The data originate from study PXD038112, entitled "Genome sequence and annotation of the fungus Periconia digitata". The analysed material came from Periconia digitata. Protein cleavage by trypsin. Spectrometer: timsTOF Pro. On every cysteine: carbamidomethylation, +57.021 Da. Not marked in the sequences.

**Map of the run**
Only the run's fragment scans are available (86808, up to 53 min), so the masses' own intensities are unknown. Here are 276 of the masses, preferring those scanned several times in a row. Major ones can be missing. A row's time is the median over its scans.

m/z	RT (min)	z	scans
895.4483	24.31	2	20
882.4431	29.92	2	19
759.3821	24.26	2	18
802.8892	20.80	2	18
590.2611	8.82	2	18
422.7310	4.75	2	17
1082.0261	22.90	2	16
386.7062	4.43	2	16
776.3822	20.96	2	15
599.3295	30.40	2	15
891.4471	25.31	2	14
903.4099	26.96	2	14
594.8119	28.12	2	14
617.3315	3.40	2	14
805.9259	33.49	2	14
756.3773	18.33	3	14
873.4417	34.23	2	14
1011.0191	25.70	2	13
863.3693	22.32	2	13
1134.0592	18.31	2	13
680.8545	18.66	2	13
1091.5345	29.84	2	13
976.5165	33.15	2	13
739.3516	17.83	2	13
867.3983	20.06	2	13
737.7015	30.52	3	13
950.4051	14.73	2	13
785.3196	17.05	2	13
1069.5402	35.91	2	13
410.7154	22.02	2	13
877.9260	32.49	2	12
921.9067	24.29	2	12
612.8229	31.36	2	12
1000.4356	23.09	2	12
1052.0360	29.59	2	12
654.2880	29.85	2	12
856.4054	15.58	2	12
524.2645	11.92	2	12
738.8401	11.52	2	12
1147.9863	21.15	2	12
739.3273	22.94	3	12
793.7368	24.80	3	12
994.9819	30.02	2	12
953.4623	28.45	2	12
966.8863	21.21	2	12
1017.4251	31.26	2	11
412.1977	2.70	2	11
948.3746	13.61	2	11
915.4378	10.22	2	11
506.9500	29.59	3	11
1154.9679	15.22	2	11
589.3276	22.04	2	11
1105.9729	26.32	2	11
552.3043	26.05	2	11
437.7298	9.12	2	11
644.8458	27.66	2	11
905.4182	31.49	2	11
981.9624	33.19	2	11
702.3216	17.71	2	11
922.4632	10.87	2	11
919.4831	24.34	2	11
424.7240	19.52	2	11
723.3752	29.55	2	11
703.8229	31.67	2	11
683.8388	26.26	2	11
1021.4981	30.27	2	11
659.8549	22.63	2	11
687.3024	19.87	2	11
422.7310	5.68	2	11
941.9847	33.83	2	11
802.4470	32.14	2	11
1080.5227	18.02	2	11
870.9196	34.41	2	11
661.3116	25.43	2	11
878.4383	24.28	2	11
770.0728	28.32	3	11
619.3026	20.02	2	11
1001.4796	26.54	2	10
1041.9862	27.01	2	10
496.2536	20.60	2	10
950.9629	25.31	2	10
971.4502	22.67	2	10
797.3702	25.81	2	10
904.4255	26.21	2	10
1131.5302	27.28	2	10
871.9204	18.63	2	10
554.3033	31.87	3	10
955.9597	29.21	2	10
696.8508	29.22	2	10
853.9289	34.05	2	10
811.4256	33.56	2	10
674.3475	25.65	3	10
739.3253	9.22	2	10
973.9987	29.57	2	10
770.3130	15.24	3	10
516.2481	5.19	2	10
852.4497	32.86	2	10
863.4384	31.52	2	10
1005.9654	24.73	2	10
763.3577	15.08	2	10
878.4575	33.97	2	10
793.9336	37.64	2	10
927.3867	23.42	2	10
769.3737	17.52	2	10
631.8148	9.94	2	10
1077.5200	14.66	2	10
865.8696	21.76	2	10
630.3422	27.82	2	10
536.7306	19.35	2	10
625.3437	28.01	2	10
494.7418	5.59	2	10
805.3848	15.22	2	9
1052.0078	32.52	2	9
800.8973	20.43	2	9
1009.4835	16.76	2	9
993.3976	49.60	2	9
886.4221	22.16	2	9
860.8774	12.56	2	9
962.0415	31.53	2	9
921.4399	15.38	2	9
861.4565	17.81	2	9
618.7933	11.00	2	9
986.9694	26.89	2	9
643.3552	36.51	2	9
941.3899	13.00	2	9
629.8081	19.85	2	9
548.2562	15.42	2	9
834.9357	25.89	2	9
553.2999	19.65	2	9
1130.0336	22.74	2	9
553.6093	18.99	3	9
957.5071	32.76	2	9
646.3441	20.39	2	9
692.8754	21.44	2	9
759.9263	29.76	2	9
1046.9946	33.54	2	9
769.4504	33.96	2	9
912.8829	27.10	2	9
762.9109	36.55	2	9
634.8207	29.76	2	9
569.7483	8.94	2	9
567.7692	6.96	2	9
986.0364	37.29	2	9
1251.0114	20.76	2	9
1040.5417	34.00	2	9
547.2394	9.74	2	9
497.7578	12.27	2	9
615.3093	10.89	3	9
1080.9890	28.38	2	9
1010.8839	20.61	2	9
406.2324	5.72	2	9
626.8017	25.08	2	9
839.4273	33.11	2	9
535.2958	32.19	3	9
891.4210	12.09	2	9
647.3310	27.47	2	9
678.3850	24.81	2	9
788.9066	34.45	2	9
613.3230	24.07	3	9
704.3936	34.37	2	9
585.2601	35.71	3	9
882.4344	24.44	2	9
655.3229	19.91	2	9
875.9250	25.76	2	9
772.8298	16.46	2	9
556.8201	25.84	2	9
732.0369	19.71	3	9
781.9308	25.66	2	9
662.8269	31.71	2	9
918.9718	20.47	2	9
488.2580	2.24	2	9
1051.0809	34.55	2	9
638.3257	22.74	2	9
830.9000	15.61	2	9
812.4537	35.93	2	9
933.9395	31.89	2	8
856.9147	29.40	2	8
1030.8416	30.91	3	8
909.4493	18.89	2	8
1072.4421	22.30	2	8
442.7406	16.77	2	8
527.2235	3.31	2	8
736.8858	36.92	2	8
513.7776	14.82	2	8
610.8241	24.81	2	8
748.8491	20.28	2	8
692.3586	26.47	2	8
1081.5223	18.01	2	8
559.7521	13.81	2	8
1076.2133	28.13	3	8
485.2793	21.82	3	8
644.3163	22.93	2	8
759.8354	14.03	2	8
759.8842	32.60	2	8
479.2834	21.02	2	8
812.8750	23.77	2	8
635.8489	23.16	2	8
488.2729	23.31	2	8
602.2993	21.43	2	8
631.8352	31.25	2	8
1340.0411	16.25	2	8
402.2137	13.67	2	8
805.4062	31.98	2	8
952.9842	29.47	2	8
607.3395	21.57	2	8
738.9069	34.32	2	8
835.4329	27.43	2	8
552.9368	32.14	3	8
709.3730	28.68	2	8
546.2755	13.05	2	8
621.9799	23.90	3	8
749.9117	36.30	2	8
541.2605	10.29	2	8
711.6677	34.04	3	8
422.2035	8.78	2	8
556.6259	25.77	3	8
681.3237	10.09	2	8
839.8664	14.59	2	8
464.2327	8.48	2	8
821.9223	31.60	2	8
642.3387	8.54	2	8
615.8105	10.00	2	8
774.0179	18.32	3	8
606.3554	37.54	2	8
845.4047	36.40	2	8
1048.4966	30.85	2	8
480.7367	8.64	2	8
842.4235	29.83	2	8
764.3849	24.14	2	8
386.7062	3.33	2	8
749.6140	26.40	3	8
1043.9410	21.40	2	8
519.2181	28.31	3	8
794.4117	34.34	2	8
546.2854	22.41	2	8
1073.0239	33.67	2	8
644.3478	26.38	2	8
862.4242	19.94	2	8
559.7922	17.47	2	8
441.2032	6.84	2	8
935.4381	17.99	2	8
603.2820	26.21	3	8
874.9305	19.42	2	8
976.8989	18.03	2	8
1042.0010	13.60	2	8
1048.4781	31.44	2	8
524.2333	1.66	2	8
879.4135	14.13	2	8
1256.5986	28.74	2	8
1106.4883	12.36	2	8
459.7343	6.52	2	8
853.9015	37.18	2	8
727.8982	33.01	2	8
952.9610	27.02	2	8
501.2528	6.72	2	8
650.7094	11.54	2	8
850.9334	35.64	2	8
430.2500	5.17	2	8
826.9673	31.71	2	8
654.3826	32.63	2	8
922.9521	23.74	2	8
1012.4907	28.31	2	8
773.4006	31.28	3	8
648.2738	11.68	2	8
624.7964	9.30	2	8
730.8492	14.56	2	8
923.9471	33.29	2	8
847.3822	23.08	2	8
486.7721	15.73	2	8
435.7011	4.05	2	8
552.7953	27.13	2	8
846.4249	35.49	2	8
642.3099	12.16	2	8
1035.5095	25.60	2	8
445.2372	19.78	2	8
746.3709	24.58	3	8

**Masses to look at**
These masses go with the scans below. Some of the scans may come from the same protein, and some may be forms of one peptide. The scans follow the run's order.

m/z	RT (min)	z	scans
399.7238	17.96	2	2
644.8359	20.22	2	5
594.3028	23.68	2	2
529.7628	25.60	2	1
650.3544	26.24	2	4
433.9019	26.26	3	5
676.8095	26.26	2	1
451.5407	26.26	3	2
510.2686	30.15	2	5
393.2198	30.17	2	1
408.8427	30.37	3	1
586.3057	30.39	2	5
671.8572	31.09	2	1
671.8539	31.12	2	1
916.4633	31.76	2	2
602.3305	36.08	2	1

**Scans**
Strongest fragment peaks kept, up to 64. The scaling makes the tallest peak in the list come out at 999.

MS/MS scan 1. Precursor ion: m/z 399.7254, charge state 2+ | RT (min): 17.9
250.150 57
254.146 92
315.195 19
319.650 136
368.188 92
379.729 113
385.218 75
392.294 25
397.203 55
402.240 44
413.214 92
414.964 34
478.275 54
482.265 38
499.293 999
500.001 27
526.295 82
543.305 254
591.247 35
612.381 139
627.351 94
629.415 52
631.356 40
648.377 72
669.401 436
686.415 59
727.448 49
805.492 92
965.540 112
Matched peaks: 402.24 -> y3, 499.29 -> y4, 250.15 -> y4^2, 612.38 -> y5, 669.40 -> y6, 397.20 -> b4, 385.22 -> y3-NH3, 482.27 -> y4-NH3
Proposed peptide: EGLPNLR (prob. 98%)
Source protein: Uncharacterized protein (PDIGIT_LOCUS11428, A0A9W4XRT3)

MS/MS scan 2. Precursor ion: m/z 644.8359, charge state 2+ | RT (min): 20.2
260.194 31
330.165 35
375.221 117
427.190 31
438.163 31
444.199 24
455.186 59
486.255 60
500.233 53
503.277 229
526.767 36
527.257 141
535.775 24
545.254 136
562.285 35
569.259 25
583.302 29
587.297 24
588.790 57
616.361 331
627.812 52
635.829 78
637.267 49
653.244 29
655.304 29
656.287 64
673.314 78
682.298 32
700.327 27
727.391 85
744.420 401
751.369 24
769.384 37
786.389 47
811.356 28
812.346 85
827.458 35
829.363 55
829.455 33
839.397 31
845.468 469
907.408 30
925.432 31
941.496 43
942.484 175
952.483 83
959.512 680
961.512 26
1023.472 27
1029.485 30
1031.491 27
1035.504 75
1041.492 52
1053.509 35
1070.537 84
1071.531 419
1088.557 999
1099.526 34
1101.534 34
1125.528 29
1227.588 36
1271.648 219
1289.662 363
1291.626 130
Matched peaks: 260.19 -> y2, 375.22 -> y3, 503.28 -> y4, 616.36 -> y5, 744.42 -> y6, 845.47 -> y7, 959.51 -> y8, 1088.56 -> y9, 330.17 -> b3, 444.20 -> b4, 545.25 -> b5, 673.31 -> b6, 786.39 -> b7, 1029.49 -> b9, 486.26 -> y4-NH3, 727.39 -> y6-NH3, 827.46 -> y7-H2O, 941.50 -> y8-H2O, 942.48 -> y8-NH3, 1070.54 -> y9-H2O, 1071.53 -> y9-NH3, 535.78 -> y9-H2O^2, 655.30 -> b6-H2O, 656.29 -> b6-NH3, 769.38 -> b7-NH3, 1125.53 -> b10-NH3, 635.83 -> parent-H2O^2
Proposed peptide: SIENTQLQDLK (prob. 99%)
Source protein: Uncharacterized protein (PDIGIT_LOCUS11428, A0A9W4XRT3)

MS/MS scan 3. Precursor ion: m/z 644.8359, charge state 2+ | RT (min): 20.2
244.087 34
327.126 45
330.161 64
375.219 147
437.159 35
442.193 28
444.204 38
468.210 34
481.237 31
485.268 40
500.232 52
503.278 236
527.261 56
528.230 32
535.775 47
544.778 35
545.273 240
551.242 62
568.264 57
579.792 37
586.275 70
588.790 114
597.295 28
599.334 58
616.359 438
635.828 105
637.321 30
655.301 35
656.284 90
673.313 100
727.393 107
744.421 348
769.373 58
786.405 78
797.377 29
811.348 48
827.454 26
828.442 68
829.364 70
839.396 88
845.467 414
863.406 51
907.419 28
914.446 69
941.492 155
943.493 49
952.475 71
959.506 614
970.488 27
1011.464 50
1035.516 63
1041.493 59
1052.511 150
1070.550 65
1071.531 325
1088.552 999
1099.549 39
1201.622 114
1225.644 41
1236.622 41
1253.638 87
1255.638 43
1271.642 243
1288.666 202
Same precursor as scan 2 and at about the same time. The peaks in common include that scan's b7, y3, y4, y5, y6, y7, y8 and y9.
Matched peaks: 375.22 -> y3, 503.28 -> y4, 616.36 -> y5, 744.42 -> y6, 845.47 -> y7, 959.51 -> y8, 1088.55 -> y9, 544.78 -> y9^2, 1201.62 -> y10, 330.16 -> b3, 444.20 -> b4, 673.31 -> b6, 786.41 -> b7, 914.45 -> b8, 485.27 -> y4-H2O, 599.33 -> y5-NH3, 727.39 -> y6-NH3, 827.45 -> y7-H2O, 828.44 -> y7-NH3, 941.49 -> y8-H2O, 1070.55 -> y9-H2O, 1071.53 -> y9-NH3, 535.78 -> y9-H2O^2, 528.23 -> b5-NH3, 655.30 -> b6-H2O, 656.28 -> b6-NH3, 769.37 -> b7-NH3, 1011.46 -> b9-H2O, 635.83 -> parent-H2O^2, 1288.67 -> parent
Proposed peptide: SIENTQLQDLK (prob. 99%)
Source protein: Uncharacterized protein (PDIGIT_LOCUS11428, A0A9W4XRT3)

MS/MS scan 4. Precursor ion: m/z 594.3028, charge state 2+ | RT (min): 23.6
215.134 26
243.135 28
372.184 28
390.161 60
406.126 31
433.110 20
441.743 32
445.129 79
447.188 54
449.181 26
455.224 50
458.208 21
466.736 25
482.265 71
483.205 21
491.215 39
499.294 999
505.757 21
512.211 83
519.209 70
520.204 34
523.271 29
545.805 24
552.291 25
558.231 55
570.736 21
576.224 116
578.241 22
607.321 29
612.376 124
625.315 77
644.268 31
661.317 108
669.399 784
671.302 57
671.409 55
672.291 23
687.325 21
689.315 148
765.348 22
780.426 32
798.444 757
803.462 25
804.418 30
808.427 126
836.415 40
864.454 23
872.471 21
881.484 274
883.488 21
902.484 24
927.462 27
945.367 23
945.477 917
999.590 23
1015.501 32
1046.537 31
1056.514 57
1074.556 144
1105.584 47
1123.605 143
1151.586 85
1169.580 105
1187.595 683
Against scan 1, the neutral mass is about 389.15 Da heavier. The peaks in common include scan 1's y4, y5 and y6.
Matched peaks: 499.29 -> y4, 612.38 -> y5, 669.40 -> y6, 798.44 -> y7, 945.48 -> y8, 243.14 -> b2, 390.16 -> b3, 519.21 -> b4, 576.22 -> b5, 689.32 -> b6, 482.27 -> y4-NH3, 780.43 -> y7-H2O, 881.48 -> y8-CH4SO, 927.46 -> y8-H2O, 1056.51 -> y9-H2O, 625.32 -> b6-CH4SO, 671.30 -> b6-H2O, 836.42 -> b8-CH4SO, 215.13 -> a2, 491.22 -> a4, 661.32 -> a6, 1187.60 -> parent, 406.13 -> internal EM[+15.9949]E, 447.19 -> internal M[+15.9949]EGL
Proposed peptide: LEM[+15.9949]EGLPNLR (prob. 99%)
Source protein: Uncharacterized protein (PDIGIT_LOCUS11428, A0A9W4XRT3)

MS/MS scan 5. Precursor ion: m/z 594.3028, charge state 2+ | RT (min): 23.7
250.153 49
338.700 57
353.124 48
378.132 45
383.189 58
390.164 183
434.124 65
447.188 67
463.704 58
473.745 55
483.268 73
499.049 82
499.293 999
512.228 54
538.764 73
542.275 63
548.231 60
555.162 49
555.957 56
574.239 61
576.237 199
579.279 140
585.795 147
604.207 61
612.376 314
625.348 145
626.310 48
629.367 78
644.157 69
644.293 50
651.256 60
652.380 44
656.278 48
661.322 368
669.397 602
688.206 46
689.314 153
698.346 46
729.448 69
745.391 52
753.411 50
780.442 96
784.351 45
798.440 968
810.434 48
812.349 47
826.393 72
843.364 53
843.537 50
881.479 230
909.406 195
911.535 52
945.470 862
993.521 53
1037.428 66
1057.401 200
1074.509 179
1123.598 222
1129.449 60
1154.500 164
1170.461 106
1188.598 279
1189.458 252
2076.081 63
The same precursor as scan 4 and at about the same time. The peaks in common include scan 4's b3, b5, b6, y4, y5, y6, y7 and y8.
Matched peaks: 499.29 -> y4, 612.38 -> y5, 669.40 -> y6, 798.44 -> y7, 945.47 -> y8, 1074.51 -> y9, 390.16 -> b3, 576.24 -> b5, 689.31 -> b6, 652.38 -> y6-NH3, 881.48 -> y8-CH4SO, 512.23 -> b5-CH4SO, 548.23 -> a5, 585.80 -> parent-NH3^2, 447.19 -> internal M[+15.9949]EGL
Proposed peptide: LEM[+15.9949]EGLPNLR (prob. 99%)
Source protein: Uncharacterized protein (PDIGIT_LOCUS11428, A0A9W4XRT3)

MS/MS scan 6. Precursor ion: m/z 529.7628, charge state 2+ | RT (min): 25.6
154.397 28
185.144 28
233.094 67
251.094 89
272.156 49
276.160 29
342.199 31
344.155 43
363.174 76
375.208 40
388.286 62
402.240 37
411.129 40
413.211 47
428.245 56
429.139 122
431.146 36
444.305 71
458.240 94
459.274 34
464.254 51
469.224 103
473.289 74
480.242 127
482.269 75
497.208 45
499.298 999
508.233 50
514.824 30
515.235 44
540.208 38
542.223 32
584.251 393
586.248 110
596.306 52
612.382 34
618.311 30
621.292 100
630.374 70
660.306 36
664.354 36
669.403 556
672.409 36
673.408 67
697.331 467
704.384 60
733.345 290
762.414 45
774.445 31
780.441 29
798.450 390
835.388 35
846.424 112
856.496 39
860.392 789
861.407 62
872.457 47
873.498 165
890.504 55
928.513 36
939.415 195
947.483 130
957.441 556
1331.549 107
Compared with scan 1, the neutral mass is about 260.07 Da heavier. Recurring here: scan 1's y4, y5 and y6.
Matched peaks: 499.30 -> y4, 612.38 -> y5, 669.40 -> y6, 798.45 -> y7, 482.27 -> y4-NH3, 780.44 -> y7-H2O, 429.14 -> b4-H2O, 542.22 -> b5-H2O, 233.09 -> a2
Proposed peptide: EMEGLPNLR (prob. 99%)
Source protein: Uncharacterized protein (PDIGIT_LOCUS11428, A0A9W4XRT3)

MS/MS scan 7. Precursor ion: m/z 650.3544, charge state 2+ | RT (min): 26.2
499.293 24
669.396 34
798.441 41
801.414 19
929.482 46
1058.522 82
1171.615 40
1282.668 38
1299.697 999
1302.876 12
Relative to scan 6, this peptide measures about 241.18 Da heavier. Shared peaks include scan 6's y4, y6 and y7.
Matched peaks: 499.29 -> y4, 669.40 -> y6, 798.44 -> y7, 929.48 -> y8, 1058.52 -> y9, 1171.62 -> y10, 801.41 -> b7, 1299.70 -> parent
Proposed peptide: KLEMEGLPNLR (prob. 99%)
Source protein: Uncharacterized protein (PDIGIT_LOCUS11428, A0A9W4XRT3)

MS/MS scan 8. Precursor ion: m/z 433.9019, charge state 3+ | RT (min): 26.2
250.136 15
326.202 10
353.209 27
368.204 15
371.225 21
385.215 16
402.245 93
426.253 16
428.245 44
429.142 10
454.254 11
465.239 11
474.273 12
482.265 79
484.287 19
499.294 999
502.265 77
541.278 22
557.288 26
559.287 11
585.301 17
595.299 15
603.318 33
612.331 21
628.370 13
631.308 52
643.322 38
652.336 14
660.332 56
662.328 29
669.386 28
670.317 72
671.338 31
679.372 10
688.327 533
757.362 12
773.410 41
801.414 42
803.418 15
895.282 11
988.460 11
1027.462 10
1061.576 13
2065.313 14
Against scan 4, the neutral mass is about 112.09 Da heavier. Shared peaks include scan 4's y4. Shifted by that mass: scan 4's b3 to 502.27 (b4 here), b4 to 631.31 (b5 here), b5 to 688.33 (b6 here), b6 to 801.41 (b7 here).
Matched peaks: 402.25 -> y3, 499.29 -> y4, 465.24 -> y8^2, 371.23 -> b3, 502.27 -> b4, 631.31 -> b5, 688.33 -> b6, 801.41 -> b7, 385.22 -> y3-NH3, 482.27 -> y4-NH3, 670.32 -> b6-H2O, 474.27 -> a4, 660.33 -> a6
Proposed peptide: KLEMEGLPNLR (prob. 99%)
Source protein: Uncharacterized protein (PDIGIT_LOCUS11428, A0A9W4XRT3)

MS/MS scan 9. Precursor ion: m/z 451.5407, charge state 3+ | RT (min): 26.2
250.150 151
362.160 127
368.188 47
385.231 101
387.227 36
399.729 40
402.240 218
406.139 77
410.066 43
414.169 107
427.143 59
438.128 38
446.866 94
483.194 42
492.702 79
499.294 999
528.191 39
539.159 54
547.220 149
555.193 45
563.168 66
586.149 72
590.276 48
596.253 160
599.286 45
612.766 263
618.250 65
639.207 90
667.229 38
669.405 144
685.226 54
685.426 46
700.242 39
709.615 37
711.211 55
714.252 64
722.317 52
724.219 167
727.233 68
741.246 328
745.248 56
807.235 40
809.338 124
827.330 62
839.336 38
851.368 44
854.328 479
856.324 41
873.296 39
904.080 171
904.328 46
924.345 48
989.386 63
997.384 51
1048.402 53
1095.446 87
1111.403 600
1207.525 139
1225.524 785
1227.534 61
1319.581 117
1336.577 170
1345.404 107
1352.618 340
Against scan 7, the neutral mass is about 52.91 Da heavier. The peaks in common include scan 7's y4 and y6. Moved by the same mass: scan 7's b7 to 854.33.
Matched peaks: 402.24 -> y3, 499.29 -> y4, 250.15 -> y4^2, 669.41 -> y6, 851.37 -> y7, 612.77 -> y10^2, 741.25 -> b6, 854.33 -> b7, 483.19 -> y8-NH3^2, 547.22 -> y9-H2O^2, 724.22 -> b6-NH3, 1048.40 -> b9-NH3, 1352.62 -> parent
Proposed peptide: KLEMEGLPNLR and an iron(III) ion in place of three protons (+52.911 Da), position not fixed by the fragments (prob. 90%)
Source protein: Uncharacterized protein (PDIGIT_LOCUS11428, A0A9W4XRT3)

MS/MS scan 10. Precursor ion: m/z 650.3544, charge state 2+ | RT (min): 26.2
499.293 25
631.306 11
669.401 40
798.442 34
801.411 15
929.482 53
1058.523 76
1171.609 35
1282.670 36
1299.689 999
The same precursor as scan 7 and at about the same time. Recurring here: that scan's b7, y4, y6, y7, y8, y9 and y10.
Matched peaks: 499.29 -> y4, 669.40 -> y6, 798.44 -> y7, 929.48 -> y8, 1058.52 -> y9, 1171.61 -> y10, 631.31 -> b5, 801.41 -> b7
Proposed peptide: KLEMEGLPNLR (prob. 99%)
Source protein: Uncharacterized protein (PDIGIT_LOCUS11428, A0A9W4XRT3)

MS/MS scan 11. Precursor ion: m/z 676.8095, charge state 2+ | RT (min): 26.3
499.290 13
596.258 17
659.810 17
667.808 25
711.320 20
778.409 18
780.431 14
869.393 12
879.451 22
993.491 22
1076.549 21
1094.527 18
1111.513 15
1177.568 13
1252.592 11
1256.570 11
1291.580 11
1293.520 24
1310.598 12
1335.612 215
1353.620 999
Matched peaks: 499.29 -> y4, 780.43 -> y7-H2O, 667.81 -> parent-H2O^2
Proposed peptide: KLEMEGLPNLR with an iron(III) ion in place of three protons (+52.911 Da); the site is not settled (prob. 40%)
Source protein: Uncharacterized protein (PDIGIT_LOCUS11428, A0A9W4XRT3), if the peptide is right

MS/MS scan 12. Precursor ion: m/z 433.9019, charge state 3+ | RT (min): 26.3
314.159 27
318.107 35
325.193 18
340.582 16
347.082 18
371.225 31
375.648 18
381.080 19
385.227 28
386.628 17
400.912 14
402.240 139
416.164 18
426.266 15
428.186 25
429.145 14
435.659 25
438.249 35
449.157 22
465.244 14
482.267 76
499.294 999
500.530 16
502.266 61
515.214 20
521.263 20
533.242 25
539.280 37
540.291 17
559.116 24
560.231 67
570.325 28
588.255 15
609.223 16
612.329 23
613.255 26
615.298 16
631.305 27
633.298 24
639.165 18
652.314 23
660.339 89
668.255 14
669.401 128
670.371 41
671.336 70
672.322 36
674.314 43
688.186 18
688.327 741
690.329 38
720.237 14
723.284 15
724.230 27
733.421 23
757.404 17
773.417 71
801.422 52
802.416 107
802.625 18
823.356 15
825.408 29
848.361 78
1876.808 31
The same precursor as scan 8 and at about the same time. Shared peaks include that scan's b3, b4, b5, b6, b7, y3, y4 and y8^2.
Matched peaks: 402.24 -> y3, 499.29 -> y4, 669.40 -> y6, 465.24 -> y8^2, 371.23 -> b3, 502.27 -> b4, 631.31 -> b5, 688.33 -> b6, 801.42 -> b7, 482.27 -> y4-NH3, 773.42 -> a7, 318.11 -> internal MEG
Proposed peptide: KLEMEGLPNLR (prob. 99%)
Source protein: Uncharacterized protein (PDIGIT_LOCUS11428, A0A9W4XRT3)

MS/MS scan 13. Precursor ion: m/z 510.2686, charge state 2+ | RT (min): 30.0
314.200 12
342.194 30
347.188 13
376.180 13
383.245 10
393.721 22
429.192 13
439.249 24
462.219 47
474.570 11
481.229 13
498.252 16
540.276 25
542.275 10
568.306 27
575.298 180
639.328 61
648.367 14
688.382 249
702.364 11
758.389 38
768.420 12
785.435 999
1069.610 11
Matched peaks: 347.19 -> y3, 462.22 -> y4, 575.30 -> y5, 688.38 -> y6, 785.44 -> y7, 429.19 -> internal LDEA, 439.25 -> internal PLLD, 639.33 -> internal PLLDEA
Proposed peptide: SFPLLDEAK (prob. 99%)
Source protein: Uncharacterized protein (PDIGIT_LOCUS11428, A0A9W4XRT3)

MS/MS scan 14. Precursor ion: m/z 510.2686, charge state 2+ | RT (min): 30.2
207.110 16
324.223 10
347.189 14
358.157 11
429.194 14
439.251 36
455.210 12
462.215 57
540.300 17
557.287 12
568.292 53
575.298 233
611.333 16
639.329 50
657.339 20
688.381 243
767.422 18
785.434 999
The same precursor as scan 13 and at about the same time. Recurring here: scan 13's y3, y4, y5, y6 and y7.
Matched peaks: 347.19 -> y3, 462.22 -> y4, 575.30 -> y5, 688.38 -> y6, 785.43 -> y7, 557.29 -> y5-H2O, 767.42 -> y7-H2O, 207.11 -> a2, 324.22 -> internal PLL, 358.16 -> internal LDE, 429.19 -> internal LDEA, 439.25 -> internal PLLD, 568.29 -> internal PLLDE, 639.33 -> internal PLLDEA
Proposed peptide: SFPLLDEAK (prob. 99%)
Source protein: Uncharacterized protein (PDIGIT_LOCUS11428, A0A9W4XRT3)

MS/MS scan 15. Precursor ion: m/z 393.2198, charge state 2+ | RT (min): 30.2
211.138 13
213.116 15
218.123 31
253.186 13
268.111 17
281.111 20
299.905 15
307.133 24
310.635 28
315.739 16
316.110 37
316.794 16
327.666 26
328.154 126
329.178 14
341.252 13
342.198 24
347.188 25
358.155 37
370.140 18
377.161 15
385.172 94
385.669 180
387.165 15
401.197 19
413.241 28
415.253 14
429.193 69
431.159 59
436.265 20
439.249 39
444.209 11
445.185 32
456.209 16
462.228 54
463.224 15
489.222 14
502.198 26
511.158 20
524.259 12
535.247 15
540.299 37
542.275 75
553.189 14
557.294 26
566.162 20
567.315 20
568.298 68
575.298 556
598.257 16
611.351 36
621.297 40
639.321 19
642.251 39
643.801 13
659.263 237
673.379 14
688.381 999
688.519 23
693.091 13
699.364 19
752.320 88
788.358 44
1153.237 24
Relative to scan 13, the neutral mass is about 234.10 Da lighter. The peaks in common include that scan's y3, y5 and y6.
Matched peaks: 347.19 -> y3, 575.30 -> y5, 688.38 -> y6, 211.14 -> b2, 439.25 -> b4, 568.30 -> b5, 639.32 -> b6, 329.18 -> y3-H2O, 444.21 -> y4-H2O, 445.19 -> y4-NH3, 557.29 -> y5-H2O, 540.30 -> a5, 316.11 -> internal DEA, 342.20 -> internal LLD, 358.16 -> internal LDE, 429.19 -> internal LDEA
Proposed peptide: PLLDEAK (prob. 98%)
Source protein: Uncharacterized protein (PDIGIT_LOCUS11428, A0A9W4XRT3)

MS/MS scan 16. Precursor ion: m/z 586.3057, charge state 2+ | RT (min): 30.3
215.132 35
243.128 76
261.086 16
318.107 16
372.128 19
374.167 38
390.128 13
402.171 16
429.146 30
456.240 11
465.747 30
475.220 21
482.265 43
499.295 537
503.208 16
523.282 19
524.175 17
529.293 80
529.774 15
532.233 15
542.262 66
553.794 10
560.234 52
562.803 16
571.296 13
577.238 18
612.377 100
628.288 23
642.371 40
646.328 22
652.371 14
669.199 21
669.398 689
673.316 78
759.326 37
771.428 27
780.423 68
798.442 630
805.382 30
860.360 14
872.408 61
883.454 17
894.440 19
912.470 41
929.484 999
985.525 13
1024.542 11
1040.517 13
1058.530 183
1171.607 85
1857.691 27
Relative to scan 4, the neutral mass is about 15.99 Da lighter. Recurring here: scan 4's b2, y4, y5, y6 and y7. Shifted by that mass: that scan's b3 to 374.17, b4 to 503.21, b5 to 560.23, b6 to 673.32, y8 to 929.48.
Matched peaks: 499.30 -> y4, 612.38 -> y5, 669.40 -> y6, 798.44 -> y7, 929.48 -> y8, 1058.53 -> y9, 243.13 -> b2, 374.17 -> b3, 503.21 -> b4, 560.23 -> b5, 673.32 -> b6, 482.27 -> y4-NH3, 652.37 -> y6-NH3, 780.42 -> y7-H2O, 456.24 -> y8-H2O^2, 1040.52 -> y9-H2O, 475.22 -> a4, 1171.61 -> parent, 261.09 -> internal EM, 318.11 -> internal MEG, 390.13 -> internal EME
Proposed peptide: LEMEGLPNLR (prob. 99%)
Source protein: Uncharacterized protein (PDIGIT_LOCUS11428, A0A9W4XRT3)

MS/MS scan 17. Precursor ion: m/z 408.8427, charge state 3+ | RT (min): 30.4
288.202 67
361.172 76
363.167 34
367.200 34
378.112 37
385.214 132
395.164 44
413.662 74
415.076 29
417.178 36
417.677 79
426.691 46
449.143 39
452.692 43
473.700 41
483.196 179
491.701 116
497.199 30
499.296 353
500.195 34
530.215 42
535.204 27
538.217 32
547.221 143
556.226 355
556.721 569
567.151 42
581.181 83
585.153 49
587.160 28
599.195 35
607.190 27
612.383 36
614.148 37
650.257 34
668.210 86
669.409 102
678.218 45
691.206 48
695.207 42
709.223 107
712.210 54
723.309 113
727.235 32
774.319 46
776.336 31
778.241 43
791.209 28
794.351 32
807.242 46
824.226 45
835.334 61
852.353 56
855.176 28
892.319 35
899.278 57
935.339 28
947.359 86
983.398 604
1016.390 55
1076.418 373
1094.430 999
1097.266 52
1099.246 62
Compared with scan 16, this peptide measures about 52.91 Da heavier. The peaks in common include that scan's y4, y5 and y6.
Matched peaks: 288.20 -> y2, 499.30 -> y4, 612.38 -> y5, 669.41 -> y6, 491.70 -> y8^2, 556.23 -> y9^2, 385.21 -> y3-NH3, 417.18 -> y7-H2O^2, 417.68 -> y7-NH3^2, 483.20 -> y8-NH3^2, 1094.43 -> y9-NH3, 547.22 -> y9-H2O^2
Proposed peptide: LEMEGLPNLR + an iron(III) ion in place of three protons (+52.911 Da) (site open) (prob. 90%)
Source protein: Uncharacterized protein (PDIGIT_LOCUS11428, A0A9W4XRT3)

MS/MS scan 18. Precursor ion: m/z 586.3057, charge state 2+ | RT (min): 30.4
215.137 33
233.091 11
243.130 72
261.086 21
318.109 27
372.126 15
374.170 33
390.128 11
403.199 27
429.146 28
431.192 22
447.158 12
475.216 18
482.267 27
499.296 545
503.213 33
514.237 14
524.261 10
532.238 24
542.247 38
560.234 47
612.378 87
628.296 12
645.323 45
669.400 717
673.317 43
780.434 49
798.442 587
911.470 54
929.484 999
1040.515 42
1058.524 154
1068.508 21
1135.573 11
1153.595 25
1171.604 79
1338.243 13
Same precursor as scan 16 and at about the same time. Shared peaks include scan 16's b5, b6, y4, y5, y6, y7, y8 and y9.
Matched peaks: 499.30 -> y4, 612.38 -> y5, 669.40 -> y6, 798.44 -> y7, 929.48 -> y8, 1058.52 -> y9, 243.13 -> b2, 374.17 -> b3, 503.21 -> b4, 560.23 -> b5, 673.32 -> b6, 482.27 -> y4-NH3, 780.43 -> y7-H2O, 911.47 -> y8-H2O, 1040.52 -> y9-H2O, 215.14 -> a2, 475.22 -> a4, 532.24 -> a5, 645.32 -> a6, 1171.60 -> parent, 261.09 -> internal EM, 318.11 -> internal MEG, 390.13 -> internal EME, 431.19 -> internal MEGL
Proposed peptide: LEMEGLPNLR (prob. 99%)
Source protein: Uncharacterized protein (PDIGIT_LOCUS11428, A0A9W4XRT3)

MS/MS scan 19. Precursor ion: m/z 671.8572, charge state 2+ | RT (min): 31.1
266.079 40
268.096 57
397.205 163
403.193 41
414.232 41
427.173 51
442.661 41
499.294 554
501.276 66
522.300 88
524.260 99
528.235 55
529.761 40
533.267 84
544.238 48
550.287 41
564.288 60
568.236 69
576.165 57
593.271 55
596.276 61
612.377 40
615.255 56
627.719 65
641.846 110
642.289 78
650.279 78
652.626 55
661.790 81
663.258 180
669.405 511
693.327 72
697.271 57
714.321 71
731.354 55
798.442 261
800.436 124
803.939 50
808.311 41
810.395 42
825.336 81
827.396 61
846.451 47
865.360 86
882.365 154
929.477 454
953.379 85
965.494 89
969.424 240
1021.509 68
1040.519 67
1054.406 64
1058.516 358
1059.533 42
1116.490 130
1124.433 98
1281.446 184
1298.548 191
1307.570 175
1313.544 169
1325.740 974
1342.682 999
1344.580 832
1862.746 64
Compared with scan 7, this peptide measures about 43.01 Da heavier. The peaks in common include scan 7's y4, y6, y7, y8 and y9.
Matched peaks: 499.29 -> y4, 612.38 -> y5, 669.41 -> y6, 798.44 -> y7, 929.48 -> y8, 1058.52 -> y9, 529.76 -> y9^2, 414.23 -> b3, 1040.52 -> y9-H2O, 397.21 -> b3-NH3, 528.24 -> b4-NH3, 827.40 -> b7-NH3
Proposed peptide: [+43.0058]-KLEMEGLPNLR (prob. 75%)
Source protein: Uncharacterized protein (PDIGIT_LOCUS11428, A0A9W4XRT3), if the peptide is right

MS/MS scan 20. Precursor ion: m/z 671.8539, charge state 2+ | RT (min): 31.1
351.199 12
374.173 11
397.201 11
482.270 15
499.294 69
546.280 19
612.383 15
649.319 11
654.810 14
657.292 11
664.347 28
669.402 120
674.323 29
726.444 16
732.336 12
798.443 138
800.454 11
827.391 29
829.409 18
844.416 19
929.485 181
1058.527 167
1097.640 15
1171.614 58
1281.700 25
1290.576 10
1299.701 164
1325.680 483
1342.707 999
Against scan 7, this peptide measures about 43.00 Da heavier. Recurring here: scan 7's y4, y6, y7, y8, y9 and y10. Moved by the same mass: scan 7's b7 to 844.42.
Matched peaks: 499.29 -> y4, 612.38 -> y5, 669.40 -> y6, 798.44 -> y7, 929.49 -> y8, 1058.53 -> y9, 1171.61 -> y10, 674.32 -> b5, 844.42 -> b7, 482.27 -> y4-NH3, 397.20 -> b3-NH3, 657.29 -> b5-NH3, 827.39 -> b7-NH3, 1342.71 -> parent, 374.17 -> internal LEM
Proposed peptide: [+43.0058]-KLEMEGLPNLR (prob. 90%)
Source protein: Uncharacterized protein (PDIGIT_LOCUS11428, A0A9W4XRT3)

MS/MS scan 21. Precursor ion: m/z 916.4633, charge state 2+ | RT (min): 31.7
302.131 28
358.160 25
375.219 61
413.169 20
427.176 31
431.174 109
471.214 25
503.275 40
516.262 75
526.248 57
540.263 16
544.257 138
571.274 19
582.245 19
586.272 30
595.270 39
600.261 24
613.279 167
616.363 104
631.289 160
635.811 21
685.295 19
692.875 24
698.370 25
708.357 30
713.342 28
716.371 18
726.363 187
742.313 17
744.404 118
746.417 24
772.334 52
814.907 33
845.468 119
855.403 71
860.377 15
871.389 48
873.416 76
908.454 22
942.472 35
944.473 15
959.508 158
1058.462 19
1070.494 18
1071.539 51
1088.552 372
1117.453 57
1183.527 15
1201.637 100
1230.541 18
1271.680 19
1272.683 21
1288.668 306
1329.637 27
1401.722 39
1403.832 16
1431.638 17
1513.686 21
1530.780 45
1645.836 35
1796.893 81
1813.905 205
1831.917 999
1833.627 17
Against scan 2, this peptide measures about 543.25 Da heavier. Recurring here: that scan's y3, y4, y5, y7, y8 and y9. Moved by the same mass: scan 2's b3 to 873.42 (b8 here), b7 to 1329.64 (b12 here).
Matched peaks: 375.22 -> y3, 503.28 -> y4, 616.36 -> y5, 845.47 -> y7, 959.51 -> y8, 1088.55 -> y9, 1201.64 -> y10, 1288.67 -> y11, 1530.78 -> y13, 1645.84 -> y14, 302.13 -> b3, 431.17 -> b4, 544.26 -> b5, 631.29 -> b6, 873.42 -> b8, 1329.64 -> b12, 942.47 -> y8-NH3, 1071.54 -> y9-NH3, 692.88 -> y12-NH3^2, 814.91 -> y14-NH3^2, 413.17 -> b4-H2O, 526.25 -> b5-H2O, 613.28 -> b6-H2O, 726.36 -> b7-H2O, 855.40 -> b8-H2O, 1070.49 -> b10-H2O, 516.26 -> a5, 1831.92 -> parent, 358.16 -> internal DEL
Proposed peptide: SVDELSIENTQLQDLK (prob. 99%)
Source protein: Uncharacterized protein (PDIGIT_LOCUS11428, A0A9W4XRT3)

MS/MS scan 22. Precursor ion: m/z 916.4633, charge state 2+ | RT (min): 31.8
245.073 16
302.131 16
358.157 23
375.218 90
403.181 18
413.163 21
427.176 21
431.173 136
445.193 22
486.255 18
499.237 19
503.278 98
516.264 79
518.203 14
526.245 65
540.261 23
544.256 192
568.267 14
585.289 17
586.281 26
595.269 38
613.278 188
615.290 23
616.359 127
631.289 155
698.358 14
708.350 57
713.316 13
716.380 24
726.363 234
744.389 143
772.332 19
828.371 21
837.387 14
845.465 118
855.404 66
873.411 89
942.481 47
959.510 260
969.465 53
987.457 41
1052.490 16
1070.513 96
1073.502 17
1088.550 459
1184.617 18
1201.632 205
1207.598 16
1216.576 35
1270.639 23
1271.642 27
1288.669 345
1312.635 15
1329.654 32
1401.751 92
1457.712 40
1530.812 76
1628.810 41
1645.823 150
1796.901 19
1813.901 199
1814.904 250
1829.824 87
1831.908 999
Same precursor as scan 21 and at about the same time. Recurring here: that scan's y5, y7, y8, y9, y10, y11, y13 and y14.
Matched peaks: 375.22 -> y3, 503.28 -> y4, 616.36 -> y5, 845.47 -> y7, 959.51 -> y8, 1088.55 -> y9, 1201.63 -> y10, 1288.67 -> y11, 1401.75 -> y12, 1530.81 -> y13, 1645.82 -> y14, 302.13 -> b3, 431.17 -> b4, 544.26 -> b5, 631.29 -> b6, 873.41 -> b8, 987.46 -> b9, 1216.58 -> b11, 1329.65 -> b12, 1457.71 -> b13, 486.26 -> y4-NH3, 942.48 -> y8-NH3, 1184.62 -> y10-NH3, 1270.64 -> y11-H2O, 1271.64 -> y11-NH3, 1628.81 -> y14-NH3, 413.16 -> b4-H2O, 526.25 -> b5-H2O, 613.28 -> b6-H2O, 726.36 -> b7-H2O, 855.40 -> b8-H2O, 1070.51 -> b10-H2O, 1312.64 -> b12-NH3, 403.18 -> a4, 516.26 -> a5, 1831.91 -> parent, 245.07 -> internal DE, 358.16 -> internal DEL, 445.19 -> internal DELS
Proposed peptide: SVDELSIENTQLQDLK (prob. 99%)
Source protein: Uncharacterized protein (PDIGIT_LOCUS11428, A0A9W4XRT3)

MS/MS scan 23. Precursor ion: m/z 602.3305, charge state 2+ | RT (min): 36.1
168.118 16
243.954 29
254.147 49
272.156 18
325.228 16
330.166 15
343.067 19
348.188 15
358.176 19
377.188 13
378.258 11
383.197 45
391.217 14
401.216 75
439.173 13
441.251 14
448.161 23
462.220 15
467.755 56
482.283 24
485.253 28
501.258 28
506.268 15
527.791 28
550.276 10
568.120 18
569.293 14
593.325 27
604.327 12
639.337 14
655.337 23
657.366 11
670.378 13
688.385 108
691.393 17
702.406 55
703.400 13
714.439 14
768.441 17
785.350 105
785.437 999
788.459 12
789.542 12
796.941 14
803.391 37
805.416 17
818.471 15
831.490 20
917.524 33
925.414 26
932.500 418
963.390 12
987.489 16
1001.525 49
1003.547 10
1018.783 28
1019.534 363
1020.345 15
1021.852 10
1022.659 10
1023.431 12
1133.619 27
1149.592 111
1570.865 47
Compared with scan 13, this peptide measures about 184.12 Da heavier. Recurring here: that scan's y4, y6 and y7.
Matched peaks: 462.22 -> y4, 688.39 -> y6, 785.44 -> y7, 932.50 -> y8, 1019.53 -> y9, 272.16 -> b3, 330.17 -> y3-NH3, 670.38 -> y6-H2O, 1001.53 -> y9-H2O, 501.26 -> y9-H2O^2, 254.15 -> b3-H2O, 401.22 -> b4-H2O, 593.33 -> parent-H2O^2, 348.19 -> internal LSF
Proposed peptide: ALSFPLLDEAK (prob. 99%)
Source protein: Uncharacterized protein (PDIGIT_LOCUS11428, A0A9W4XRT3)

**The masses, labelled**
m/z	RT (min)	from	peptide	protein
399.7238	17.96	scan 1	EGLPNLR	Uncharacterized protein (A0A9W4XRT3)
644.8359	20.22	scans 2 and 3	SIENTQLQDLK	Uncharacterized protein (A0A9W4XRT3)
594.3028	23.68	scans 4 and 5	LEM[+15.9949]EGLPNLR	Uncharacterized protein (A0A9W4XRT3)
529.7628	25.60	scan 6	EMEGLPNLR	Uncharacterized protein (A0A9W4XRT3)
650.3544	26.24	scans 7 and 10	KLEMEGLPNLR	Uncharacterized protein (A0A9W4XRT3)
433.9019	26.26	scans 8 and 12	KLEMEGLPNLR	Uncharacterized protein (A0A9W4XRT3)
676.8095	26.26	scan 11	KLEMEGLPNLR + an iron(III) ion in place of three protons (+52.911 Da) (site open) (only a guess)	Uncharacterized protein (A0A9W4XRT3), if the peptide is right
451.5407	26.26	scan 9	KLEMEGLPNLR, carrying an iron(III) ion in place of three protons (+52.911 Da) at an undetermined site	Uncharacterized protein (A0A9W4XRT3)
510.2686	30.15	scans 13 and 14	SFPLLDEAK	Uncharacterized protein (A0A9W4XRT3)
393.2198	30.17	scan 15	PLLDEAK	Uncharacterized protein (A0A9W4XRT3)
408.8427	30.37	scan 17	LEMEGLPNLR and an iron(III) ion in place of three protons (+52.911 Da), position not fixed by the fragments	Uncharacterized protein (A0A9W4XRT3)
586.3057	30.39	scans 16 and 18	LEMEGLPNLR	Uncharacterized protein (A0A9W4XRT3)
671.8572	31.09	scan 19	[+43.0058]-KLEMEGLPNLR (uncertain)	Uncharacterized protein (A0A9W4XRT3), if the peptide is right
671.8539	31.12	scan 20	[+43.0058]-KLEMEGLPNLR	Uncharacterized protein (A0A9W4XRT3)
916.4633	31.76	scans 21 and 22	SVDELSIENTQLQDLK	Uncharacterized protein (A0A9W4XRT3)
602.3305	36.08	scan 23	ALSFPLLDEAK	Uncharacterized protein (A0A9W4XRT3)

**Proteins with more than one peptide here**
- Scans 1, 2, 3, 4, 5, 6, 7, 8, 9, 10, 12, 13, 14, 15, 16, 17, 18, 20, 21, 22 and 23: 9 peptides of Uncharacterized protein (PDIGIT_LOCUS11428, A0A9W4XRT3). These scans cover residues 103-124 and 134-149 of its 394 residues. Scans 11 and 19 may belong here too.